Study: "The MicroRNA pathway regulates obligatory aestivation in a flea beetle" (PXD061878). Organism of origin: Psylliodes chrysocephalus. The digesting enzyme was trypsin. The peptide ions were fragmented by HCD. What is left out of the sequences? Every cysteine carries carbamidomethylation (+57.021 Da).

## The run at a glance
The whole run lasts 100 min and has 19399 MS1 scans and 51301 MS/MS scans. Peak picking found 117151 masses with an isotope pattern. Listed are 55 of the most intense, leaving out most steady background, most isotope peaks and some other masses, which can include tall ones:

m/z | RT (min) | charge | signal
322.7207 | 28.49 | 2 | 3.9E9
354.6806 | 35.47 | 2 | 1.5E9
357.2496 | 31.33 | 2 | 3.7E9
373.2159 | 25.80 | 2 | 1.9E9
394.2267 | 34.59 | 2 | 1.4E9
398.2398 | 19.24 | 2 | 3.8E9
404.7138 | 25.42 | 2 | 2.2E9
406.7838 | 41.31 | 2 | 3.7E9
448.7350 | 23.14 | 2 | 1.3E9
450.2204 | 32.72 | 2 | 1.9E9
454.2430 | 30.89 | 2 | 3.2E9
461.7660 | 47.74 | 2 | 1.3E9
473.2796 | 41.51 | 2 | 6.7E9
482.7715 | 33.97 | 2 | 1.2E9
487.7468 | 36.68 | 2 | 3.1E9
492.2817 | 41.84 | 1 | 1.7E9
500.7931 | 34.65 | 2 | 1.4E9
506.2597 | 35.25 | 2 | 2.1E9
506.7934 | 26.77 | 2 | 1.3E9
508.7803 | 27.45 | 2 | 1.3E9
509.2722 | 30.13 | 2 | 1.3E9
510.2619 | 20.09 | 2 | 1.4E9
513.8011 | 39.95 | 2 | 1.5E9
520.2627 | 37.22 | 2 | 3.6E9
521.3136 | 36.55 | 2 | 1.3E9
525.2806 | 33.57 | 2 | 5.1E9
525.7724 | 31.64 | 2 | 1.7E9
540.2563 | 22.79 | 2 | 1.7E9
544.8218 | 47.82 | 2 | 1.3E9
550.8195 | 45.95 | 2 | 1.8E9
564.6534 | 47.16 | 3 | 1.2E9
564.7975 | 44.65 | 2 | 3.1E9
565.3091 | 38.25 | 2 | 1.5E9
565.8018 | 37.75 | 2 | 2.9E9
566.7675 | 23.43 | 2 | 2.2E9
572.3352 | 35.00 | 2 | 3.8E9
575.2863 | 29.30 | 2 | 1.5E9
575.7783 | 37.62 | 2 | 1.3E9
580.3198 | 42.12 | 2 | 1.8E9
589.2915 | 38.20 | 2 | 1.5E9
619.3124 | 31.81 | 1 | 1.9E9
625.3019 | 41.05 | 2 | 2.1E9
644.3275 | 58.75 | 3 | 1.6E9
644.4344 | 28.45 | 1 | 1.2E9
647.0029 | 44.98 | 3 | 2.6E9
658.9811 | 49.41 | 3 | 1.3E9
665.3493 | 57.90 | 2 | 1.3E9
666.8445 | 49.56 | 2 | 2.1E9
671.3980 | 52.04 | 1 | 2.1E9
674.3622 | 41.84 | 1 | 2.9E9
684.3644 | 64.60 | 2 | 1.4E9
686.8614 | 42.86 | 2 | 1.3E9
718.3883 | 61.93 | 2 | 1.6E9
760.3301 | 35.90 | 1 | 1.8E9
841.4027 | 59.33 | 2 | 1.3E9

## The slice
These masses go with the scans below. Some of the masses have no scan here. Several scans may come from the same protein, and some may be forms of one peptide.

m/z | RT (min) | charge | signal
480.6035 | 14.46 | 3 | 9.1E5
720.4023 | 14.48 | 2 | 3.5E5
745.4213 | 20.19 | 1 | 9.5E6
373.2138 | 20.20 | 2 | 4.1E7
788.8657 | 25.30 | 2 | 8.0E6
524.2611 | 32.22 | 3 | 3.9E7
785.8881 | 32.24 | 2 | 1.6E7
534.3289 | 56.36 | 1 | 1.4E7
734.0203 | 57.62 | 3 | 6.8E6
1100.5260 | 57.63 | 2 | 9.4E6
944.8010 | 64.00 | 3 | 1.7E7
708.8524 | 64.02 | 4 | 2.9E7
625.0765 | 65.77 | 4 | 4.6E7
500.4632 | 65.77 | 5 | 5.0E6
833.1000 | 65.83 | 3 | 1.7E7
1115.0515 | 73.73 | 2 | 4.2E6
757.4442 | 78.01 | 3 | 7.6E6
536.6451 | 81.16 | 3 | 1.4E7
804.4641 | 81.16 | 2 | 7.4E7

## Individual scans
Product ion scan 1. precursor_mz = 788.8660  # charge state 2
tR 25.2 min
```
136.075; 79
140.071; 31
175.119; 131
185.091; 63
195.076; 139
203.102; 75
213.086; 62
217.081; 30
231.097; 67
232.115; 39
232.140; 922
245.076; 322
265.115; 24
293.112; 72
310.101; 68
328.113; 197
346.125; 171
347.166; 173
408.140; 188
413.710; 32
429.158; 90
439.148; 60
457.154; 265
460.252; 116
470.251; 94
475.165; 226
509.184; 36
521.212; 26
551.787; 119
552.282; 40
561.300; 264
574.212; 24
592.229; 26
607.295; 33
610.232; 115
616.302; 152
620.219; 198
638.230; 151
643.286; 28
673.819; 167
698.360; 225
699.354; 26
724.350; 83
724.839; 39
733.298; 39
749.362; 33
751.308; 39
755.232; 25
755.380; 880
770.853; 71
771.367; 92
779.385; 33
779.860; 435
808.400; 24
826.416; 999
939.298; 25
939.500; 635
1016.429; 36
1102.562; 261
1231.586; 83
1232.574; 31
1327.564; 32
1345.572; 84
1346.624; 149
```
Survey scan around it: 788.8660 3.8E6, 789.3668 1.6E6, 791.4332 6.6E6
Sequence: ETDEYLAGHTIDGR [confident]
Fragment assignments:
- imm(Y), 136.075
- y1, 175.119
- a2, 203.102
- b2-H2O, 213.086
- internal-TD, 217.081
- b2, 231.097
- y2, 232.140
- internal-DE, 245.076
- internal-EY, 293.112
- b3-H2O, 328.113
- b3, 346.125
- y3, 347.166
- internal-DEY, 408.140
- y8++, 413.710
- b4-H2O, 457.154
- y4, 460.252
- y9++, 470.251
- b4, 475.165
- internal-TDEY, 509.184
- y10++, 551.787
- y5, 561.300
- y11-H2O++, 607.295
- a5, 610.232
- y11++, 616.302
- b5-H2O, 620.219
- b5, 638.230
- y12++, 673.819
- y6, 698.360
- y13++, 724.350
- b6-H2O, 733.298
- b6, 751.308
- y7, 755.380
- prec-H2O++, 779.860
- y8-H2O, 808.400
- y8, 826.416
- y9, 939.500
- b9, 1016.429
- y10, 1102.562
- y11, 1231.586
- b12-H2O, 1327.564
- b12, 1345.572
- y12, 1346.624

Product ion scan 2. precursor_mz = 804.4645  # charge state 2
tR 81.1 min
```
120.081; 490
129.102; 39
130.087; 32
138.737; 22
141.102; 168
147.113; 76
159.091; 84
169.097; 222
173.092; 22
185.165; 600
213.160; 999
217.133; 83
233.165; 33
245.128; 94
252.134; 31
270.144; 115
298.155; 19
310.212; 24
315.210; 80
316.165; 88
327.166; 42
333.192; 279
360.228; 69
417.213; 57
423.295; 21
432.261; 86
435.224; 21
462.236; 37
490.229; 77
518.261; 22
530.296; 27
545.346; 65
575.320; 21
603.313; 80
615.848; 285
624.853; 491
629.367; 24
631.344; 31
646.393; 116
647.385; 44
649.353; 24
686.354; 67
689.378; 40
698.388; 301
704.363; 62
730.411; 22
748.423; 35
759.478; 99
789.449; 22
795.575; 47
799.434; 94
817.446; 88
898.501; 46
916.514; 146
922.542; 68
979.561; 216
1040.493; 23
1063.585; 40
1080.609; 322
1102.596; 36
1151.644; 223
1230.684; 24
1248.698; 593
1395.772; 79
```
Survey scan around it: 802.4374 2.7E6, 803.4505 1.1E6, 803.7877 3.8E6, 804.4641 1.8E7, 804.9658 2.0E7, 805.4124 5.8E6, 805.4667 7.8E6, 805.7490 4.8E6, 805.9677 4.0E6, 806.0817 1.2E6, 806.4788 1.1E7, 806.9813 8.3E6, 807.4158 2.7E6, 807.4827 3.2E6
Sequence: VLFPATGYLTLVWK [confident]
Fragment assignments:
- imm(F), 120.081
- y1-H2O, 129.102
- y1-NH3, 130.087
- internal-PA-CO, 141.102
- y1, 147.113
- imm(W), 159.091
- internal-PA, 169.097
- internal-AT, 173.092
- a2, 185.165
- b2, 213.160
- internal-FP-CO, 217.133
- internal-FP, 245.128
- internal-PAT-H2O, 252.134
- internal-PAT, 270.144
- y2-NH3, 316.165
- internal-PATG, 327.166
- y2, 333.192
- b3, 360.228
- internal-FPAT, 417.213
- y3, 432.261
- internal-TGYL, 435.224
- internal-PATGY, 490.229
- y4, 545.346
- internal-PATGYL, 603.313
- y11-H2O++, 615.848
- y11++, 624.853
- b6, 629.367
- y5, 646.393
- y12-H2O++, 689.378
- y12++, 698.388
- y6, 759.478
- y7, 922.542
- y8, 979.561
- b10, 1063.585
- y9, 1080.609
- y10, 1151.644
- y11-H2O, 1230.684
- y11, 1248.698
- y12, 1395.772

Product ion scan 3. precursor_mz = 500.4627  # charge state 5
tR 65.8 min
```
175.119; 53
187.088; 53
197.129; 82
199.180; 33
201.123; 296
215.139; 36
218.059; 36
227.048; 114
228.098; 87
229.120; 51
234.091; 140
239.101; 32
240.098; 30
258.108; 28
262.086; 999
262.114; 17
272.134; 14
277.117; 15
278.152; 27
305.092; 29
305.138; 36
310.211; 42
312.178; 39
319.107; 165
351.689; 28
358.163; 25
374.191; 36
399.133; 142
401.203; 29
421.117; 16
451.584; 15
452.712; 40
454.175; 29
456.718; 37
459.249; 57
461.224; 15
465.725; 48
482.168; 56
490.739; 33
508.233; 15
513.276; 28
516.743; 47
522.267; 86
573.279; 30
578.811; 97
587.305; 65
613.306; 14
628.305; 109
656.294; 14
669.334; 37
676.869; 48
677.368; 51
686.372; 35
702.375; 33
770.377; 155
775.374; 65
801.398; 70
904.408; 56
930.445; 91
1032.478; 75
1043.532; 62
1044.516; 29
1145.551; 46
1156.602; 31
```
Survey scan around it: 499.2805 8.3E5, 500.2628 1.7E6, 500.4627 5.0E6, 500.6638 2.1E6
Sequence: LRNEDFEQLPVILEDVQFHR as its M+1 isotope [confident]
Fragment assignments:
- y1, 175.119
- internal-LPV, 310.211
- y2, 312.178
- internal-LED, 358.163
- y6++, 401.203
- y11+++, 451.584
- b7++, 452.712
- y7-H2O++, 456.718
- y3, 459.249
- y7++, 465.725
- b8-NH3++, 508.233
- b4, 513.276
- b8++, 516.743
- y8++, 522.267
- b9++, 573.279
- y9++, 578.811
- y4, 587.305
- b10-NH3++, 613.306
- b5, 628.305
- y5-NH3, 669.334
- y11++, 676.869
- y11++ isotope, 677.368
- y5, 686.372
- b6, 775.374
- y6, 801.398
- b7, 904.408
- y7, 930.445
- b8, 1032.478
- y8, 1043.532
- b9, 1145.551
- y9, 1156.602

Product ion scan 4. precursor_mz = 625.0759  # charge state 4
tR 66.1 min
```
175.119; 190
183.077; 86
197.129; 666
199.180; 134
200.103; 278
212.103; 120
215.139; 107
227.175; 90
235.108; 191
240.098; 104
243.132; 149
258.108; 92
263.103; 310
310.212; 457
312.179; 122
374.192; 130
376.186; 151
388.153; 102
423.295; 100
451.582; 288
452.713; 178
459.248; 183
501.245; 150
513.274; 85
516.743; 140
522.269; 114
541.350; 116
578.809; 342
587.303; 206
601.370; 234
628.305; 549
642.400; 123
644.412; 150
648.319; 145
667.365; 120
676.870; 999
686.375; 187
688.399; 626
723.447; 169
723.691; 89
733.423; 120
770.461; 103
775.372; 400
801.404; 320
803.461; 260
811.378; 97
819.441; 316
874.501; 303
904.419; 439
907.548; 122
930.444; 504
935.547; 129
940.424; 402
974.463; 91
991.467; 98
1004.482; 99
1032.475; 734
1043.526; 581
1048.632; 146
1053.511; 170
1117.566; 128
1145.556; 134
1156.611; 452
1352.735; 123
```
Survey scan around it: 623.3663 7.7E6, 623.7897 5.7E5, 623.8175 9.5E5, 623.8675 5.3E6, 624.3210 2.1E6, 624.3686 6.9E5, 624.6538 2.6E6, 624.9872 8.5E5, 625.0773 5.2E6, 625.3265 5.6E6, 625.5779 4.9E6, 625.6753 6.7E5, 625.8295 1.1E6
Sequence: LRNEDFEQLPVILEDVQFHR [confident]
Fragment assignments:
- y1, 175.119
- internal-PV, 197.129
- internal-IL-CO, 199.180
- internal-LE-CO, 215.139
- internal-IL, 227.175
- internal-DF-CO, 235.108
- internal-EQ-H2O, 240.098
- internal-LE, 243.132
- internal-EQ, 258.108
- internal-DF, 263.103
- internal-LPV, 310.212
- y2, 312.179
- internal-LPVI, 423.295
- y11+++, 451.582
- b7++, 452.713
- y3, 459.248
- b4, 513.274
- b8++, 516.743
- y8++, 522.269
- y9++, 578.809
- y4, 587.303
- b5, 628.305
- internal-PVILED, 667.365
- y11++, 676.870
- y5, 686.375
- b6, 775.372
- y6, 801.404
- b7, 904.419
- y7, 930.444
- a8, 1004.482
- b8, 1032.475
- y8, 1043.526
- a9, 1117.566
- b9, 1145.556
- y9, 1156.611
- y11, 1352.735

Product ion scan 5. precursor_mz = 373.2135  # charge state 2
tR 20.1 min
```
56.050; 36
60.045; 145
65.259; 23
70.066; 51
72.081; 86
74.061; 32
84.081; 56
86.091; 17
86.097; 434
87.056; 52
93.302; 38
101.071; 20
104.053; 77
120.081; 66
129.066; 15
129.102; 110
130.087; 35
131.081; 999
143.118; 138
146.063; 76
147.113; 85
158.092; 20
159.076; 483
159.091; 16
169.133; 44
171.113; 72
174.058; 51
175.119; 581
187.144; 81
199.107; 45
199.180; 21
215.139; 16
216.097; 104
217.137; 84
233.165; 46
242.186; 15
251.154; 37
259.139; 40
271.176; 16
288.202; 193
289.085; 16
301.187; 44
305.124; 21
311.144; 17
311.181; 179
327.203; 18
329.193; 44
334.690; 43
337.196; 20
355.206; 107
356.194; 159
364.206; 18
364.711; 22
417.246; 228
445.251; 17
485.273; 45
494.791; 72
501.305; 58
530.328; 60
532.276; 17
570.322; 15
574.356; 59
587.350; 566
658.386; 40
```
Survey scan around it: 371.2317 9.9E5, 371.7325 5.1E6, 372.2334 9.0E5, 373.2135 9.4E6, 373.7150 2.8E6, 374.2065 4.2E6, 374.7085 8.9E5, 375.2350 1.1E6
Sequence: SAGIELR [confident]
Fragment assignments:
- a1, 60.045
- imm(L/I), 86.097
- internal-AG-CO, 101.071
- internal-AG, 129.066
- a2, 131.081
- internal-GI-CO, 143.118
- y1-NH3, 158.092
- b2, 159.076
- internal-GI, 171.113
- y1, 175.119
- b3, 216.097
- y2-NH3, 271.176
- y2, 288.202
- prec-H2O++, 364.206
- y3, 417.246
- y4, 530.328
- y5-NH3, 570.322
- y5, 587.350
- y6, 658.386

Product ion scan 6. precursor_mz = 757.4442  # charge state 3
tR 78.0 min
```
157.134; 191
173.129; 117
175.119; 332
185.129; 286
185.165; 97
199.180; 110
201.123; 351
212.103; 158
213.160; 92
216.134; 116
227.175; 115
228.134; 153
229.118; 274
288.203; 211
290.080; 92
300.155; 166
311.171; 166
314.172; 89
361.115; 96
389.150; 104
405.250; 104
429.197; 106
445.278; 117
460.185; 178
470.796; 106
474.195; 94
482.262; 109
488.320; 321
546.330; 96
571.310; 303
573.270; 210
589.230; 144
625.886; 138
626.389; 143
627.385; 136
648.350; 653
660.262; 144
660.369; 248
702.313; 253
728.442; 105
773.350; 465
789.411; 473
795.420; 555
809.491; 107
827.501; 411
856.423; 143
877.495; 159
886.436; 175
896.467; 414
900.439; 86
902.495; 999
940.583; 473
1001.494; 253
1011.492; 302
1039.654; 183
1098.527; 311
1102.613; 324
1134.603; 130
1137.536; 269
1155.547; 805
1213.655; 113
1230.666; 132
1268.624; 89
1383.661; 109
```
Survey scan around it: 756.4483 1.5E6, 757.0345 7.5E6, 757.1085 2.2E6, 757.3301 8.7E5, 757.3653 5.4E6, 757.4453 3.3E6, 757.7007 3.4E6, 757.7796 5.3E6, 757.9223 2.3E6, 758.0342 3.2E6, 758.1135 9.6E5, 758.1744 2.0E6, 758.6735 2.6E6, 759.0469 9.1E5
Sequence: SKVQALTVIVQTVIENTGGALK as its M+1 isotope [confident]
Fragment assignments:
- b2, 216.134
- b8-H2O++, 405.250
- y5, 445.278
- b9++, 470.796
- y6, 546.330
- b6, 627.385
- y7, 660.369
- y8, 789.411
- b8-H2O, 809.491
- b8, 827.501
- y9, 902.495
- b9, 940.583
- b10, 1039.654
- y11, 1102.613
- y12-NH3, 1213.655
- y12, 1230.666

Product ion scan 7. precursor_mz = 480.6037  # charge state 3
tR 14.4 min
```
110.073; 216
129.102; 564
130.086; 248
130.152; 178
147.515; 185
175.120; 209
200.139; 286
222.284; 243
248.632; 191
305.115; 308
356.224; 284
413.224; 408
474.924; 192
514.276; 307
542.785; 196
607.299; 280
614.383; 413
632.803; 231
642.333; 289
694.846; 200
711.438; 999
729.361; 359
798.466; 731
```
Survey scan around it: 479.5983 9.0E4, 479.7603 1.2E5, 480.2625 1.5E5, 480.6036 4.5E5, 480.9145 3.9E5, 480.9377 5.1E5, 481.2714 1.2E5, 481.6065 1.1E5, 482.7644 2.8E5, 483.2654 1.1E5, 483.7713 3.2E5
Sequence: RQQTQSPPKLEK [fairly confident]
Fragment assignments:
- y1-H2O, 129.102
- y1-NH3, 130.086
- b4-H2O++, 248.632
- y6++, 356.224
- b3, 413.224
- prec-NH3+++, 474.924
- b4, 514.276
- y5, 614.383
- b5, 642.333
- y6, 711.438
- b6, 729.361
- y7, 798.466

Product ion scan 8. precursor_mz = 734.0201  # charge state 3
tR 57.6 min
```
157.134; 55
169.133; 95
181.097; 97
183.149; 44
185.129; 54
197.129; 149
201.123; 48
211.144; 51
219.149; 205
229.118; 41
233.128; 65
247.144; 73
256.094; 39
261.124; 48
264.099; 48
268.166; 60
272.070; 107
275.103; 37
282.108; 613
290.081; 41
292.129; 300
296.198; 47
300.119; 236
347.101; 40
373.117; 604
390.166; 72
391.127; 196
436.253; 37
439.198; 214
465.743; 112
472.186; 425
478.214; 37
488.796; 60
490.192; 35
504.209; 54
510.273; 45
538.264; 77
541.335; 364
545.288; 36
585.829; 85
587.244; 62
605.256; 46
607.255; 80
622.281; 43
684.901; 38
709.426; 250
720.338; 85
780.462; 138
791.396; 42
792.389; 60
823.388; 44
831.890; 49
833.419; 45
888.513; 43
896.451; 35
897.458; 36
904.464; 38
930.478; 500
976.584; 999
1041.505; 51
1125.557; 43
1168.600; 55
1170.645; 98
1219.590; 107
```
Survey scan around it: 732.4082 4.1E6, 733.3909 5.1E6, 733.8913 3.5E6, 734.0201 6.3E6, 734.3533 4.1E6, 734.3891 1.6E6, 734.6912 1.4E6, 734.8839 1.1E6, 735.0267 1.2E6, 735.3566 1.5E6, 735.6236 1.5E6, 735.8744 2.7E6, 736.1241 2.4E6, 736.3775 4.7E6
Sequence: YQFVPYENTQPLIEDSEK [fairly confident]
Fragment assignments:
- b2-NH3, 275.103
- b2, 292.129
- internal-PYE, 390.166
- b3, 439.198
- y8++, 465.743
- y4, 478.214
- internal-PYEN, 504.209
- a4, 510.273
- b4, 538.264
- internal-PYENT, 605.256
- y5, 607.255
- y6, 720.338
- y14-NH3++, 823.388
- y14++, 831.890
- y7, 833.419
- y8, 930.478
- y9-NH3, 1041.505

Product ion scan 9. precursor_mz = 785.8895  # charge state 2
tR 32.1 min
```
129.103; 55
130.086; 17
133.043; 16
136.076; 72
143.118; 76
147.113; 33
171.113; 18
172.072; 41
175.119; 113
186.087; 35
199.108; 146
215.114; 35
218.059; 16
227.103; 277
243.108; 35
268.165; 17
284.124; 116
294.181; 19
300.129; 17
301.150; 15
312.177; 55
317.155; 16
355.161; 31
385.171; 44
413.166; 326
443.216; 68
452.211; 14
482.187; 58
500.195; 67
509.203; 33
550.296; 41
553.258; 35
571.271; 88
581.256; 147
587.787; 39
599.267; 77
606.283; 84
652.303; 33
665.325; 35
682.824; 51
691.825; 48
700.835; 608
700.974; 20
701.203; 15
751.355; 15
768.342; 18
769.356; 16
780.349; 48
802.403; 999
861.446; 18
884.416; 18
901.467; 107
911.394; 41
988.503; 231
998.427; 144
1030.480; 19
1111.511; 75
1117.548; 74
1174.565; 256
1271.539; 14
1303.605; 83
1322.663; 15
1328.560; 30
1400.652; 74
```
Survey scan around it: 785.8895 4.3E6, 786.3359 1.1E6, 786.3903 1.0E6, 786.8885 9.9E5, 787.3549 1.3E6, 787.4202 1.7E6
Sequence: GLPEGESVPVYMHR [confident]
Fragment assignments:
- imm(Y), 136.076
- a2, 143.118
- b2, 171.113
- y1, 175.119
- internal-PE-CO, 199.108
- internal-PE, 227.103
- b3, 268.165
- internal-PEG, 284.124
- y2, 312.177
- internal-PEGE, 413.166
- y3, 443.216
- internal-PEGES, 500.195
- y10++, 587.787
- internal-PEGESV, 599.267
- y4, 606.283
- y11++, 652.303
- y12-H2O++, 691.825
- y12++, 700.835
- b8-H2O, 751.355
- y6, 802.403
- y7, 901.467
- y8, 988.503
- y9, 1117.548
- y10, 1174.565
- y11, 1303.605
- y12, 1400.652

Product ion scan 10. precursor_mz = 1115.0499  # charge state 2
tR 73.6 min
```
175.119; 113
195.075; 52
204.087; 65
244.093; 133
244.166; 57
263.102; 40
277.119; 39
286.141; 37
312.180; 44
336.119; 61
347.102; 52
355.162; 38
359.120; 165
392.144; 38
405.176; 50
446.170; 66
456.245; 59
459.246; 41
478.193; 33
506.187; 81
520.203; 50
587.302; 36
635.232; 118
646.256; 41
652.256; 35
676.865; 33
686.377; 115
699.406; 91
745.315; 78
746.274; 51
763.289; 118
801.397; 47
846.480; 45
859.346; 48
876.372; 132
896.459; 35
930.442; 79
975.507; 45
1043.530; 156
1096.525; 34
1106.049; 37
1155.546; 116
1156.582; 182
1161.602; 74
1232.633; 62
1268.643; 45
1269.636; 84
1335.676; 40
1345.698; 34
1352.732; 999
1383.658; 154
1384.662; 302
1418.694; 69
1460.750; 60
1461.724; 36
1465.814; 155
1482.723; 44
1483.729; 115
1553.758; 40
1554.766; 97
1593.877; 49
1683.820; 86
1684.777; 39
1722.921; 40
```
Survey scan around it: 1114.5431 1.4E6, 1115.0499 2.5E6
Sequence: NEDFEQLPVILEDVQFHR as its M+1 isotope [confident]
Fragment assignments:
- y1, 175.119
- b2, 244.093
- internal-DF, 263.102
- internal-FE, 277.119
- y2, 312.180
- b3, 359.120
- internal-EDF, 392.144
- internal-FEQ, 405.176
- y3, 459.246
- a4, 478.193
- b4, 506.187
- internal-DFEQ, 520.203
- y4, 587.302
- b5, 635.232
- y11++, 676.865
- y5, 686.377
- b6, 763.289
- y6, 801.397
- b7-NH3, 859.346
- b7, 876.372
- y7, 930.442
- y8, 1043.530
- prec-NH3++, 1106.049
- y11, 1352.732
- y12, 1465.814
- y13, 1593.877
- y14, 1722.921

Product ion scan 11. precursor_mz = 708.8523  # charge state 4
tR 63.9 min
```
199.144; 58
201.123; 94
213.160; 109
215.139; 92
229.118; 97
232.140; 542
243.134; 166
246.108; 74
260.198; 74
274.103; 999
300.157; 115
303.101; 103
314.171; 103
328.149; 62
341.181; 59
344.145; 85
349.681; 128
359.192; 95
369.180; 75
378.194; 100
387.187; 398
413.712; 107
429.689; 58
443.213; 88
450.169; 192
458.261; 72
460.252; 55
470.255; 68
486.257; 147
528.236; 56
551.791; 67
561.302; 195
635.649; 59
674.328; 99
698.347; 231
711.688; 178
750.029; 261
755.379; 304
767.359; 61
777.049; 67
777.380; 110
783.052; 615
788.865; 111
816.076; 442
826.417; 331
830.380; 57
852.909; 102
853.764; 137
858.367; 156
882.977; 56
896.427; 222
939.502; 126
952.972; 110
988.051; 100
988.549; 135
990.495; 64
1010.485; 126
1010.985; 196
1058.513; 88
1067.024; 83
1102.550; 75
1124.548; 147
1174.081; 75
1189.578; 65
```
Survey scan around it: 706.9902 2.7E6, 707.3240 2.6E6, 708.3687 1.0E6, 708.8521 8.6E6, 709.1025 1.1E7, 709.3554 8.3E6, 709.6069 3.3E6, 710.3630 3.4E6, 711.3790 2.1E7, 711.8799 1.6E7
Compared with scan 1, the neutral mass is about 1255.66 Da heavier. Recurring here: scan 1's y4, y5, y7, y8, y8++, y9, y9++ and y10++.
Sequence: SGELVVDIDLSKETDEYLAGHTIDGR [confident]
Fragment assignments:
- internal-VV, 199.144
- internal-LS, 201.123
- internal-LV, 213.160
- internal-TI, 215.139
- internal-DI, 229.118
- y2, 232.140
- internal-EL, 243.134
- a3, 246.108
- b3, 274.103
- internal-GEL, 300.157
- internal-VVD, 314.171
- internal-DID, 344.145
- y6++, 349.681
- a4, 359.192
- b4-H2O, 369.180
- y7++, 378.194
- b4, 387.187
- y8++, 413.712
- internal-VDID, 443.213
- a5, 458.261
- y4, 460.252
- y9++, 470.255
- b5, 486.257
- y10++, 551.791
- y5, 561.302
- y17+++, 635.649
- y19+++, 711.688
- y20+++, 750.029
- y7, 755.379
- y21+++, 783.052
- y14++, 788.865
- y22+++, 816.076
- y8, 826.417
- y15++, 852.909
- y23+++, 853.764
- y16++, 896.427
- y9, 939.502
- y17++, 952.972
- y18++, 1010.485
- y18++ isotope, 1010.985
- y19-NH3++, 1058.513
- y19++, 1067.024
- y20++, 1124.548
- y21++, 1174.081

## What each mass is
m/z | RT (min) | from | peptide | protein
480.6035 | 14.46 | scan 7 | RQQTQSPPKLEK | Fatty acid synthase (A0A9P0DBQ1)
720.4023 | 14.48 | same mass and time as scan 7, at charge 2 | RQQTQSPPKLEK | Fatty acid synthase (A0A9P0DBQ1)
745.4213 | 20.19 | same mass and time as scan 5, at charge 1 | SAGIELR | Fatty acid synthase (A0A9P0DBQ1)
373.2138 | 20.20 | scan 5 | SAGIELR | Fatty acid synthase (A0A9P0DBQ1)
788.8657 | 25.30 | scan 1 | ETDEYLAGHTIDGR | Fatty acid synthase (A0A9P0DBQ1)
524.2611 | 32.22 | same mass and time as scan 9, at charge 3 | GLPEGESVPVYMHR | Fatty acid synthase (A0A9P0DBQ1)
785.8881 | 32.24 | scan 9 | GLPEGESVPVYMHR | Fatty acid synthase (A0A9P0DBQ1)
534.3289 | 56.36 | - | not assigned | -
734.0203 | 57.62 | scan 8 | YQFVPYENTQPLIEDSEK | Fatty acid synthase (A0A9P0DBQ1)
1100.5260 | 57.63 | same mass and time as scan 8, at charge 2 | YQFVPYENTQPLIEDSEK | Fatty acid synthase (A0A9P0DBQ1)
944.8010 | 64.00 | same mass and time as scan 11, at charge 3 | SGELVVDIDLSKETDEYLAGHTIDGR | Fatty acid synthase (A0A9P0DBQ1)
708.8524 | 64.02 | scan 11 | SGELVVDIDLSKETDEYLAGHTIDGR | Fatty acid synthase (A0A9P0DBQ1)
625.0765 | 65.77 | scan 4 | LRNEDFEQLPVILEDVQFHR | Fatty acid synthase (A0A9P0DBQ1)
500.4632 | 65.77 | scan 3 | LRNEDFEQLPVILEDVQFHR as its M+1 isotope | Fatty acid synthase (A0A9P0DBQ1)
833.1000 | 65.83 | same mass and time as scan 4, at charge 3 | LRNEDFEQLPVILEDVQFHR | Fatty acid synthase (A0A9P0DBQ1)
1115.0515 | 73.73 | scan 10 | NEDFEQLPVILEDVQFHR as its M+1 isotope | Fatty acid synthase (A0A9P0DBQ1)
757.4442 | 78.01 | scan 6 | SKVQALTVIVQTVIENTGGALK as its M+1 isotope | Fatty acid synthase (A0A9P0DBQ1)
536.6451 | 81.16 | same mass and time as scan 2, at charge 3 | VLFPATGYLTLVWK | Fatty acid synthase (A0A9P0DBQ1)
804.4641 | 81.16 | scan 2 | VLFPATGYLTLVWK | Fatty acid synthase (A0A9P0DBQ1)

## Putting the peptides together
- Scans 1, 2, 3, 4, 5, 6, 7, 8, 9, 10 and 11: 10 peptides of Fatty acid synthase (PSYICH_LOCUS15116, A0A9P0DBQ1). These scans cover residues 868-907, 912-931, 1078-1091, 1098-1104 and 1114-1165 of its 2380 residues.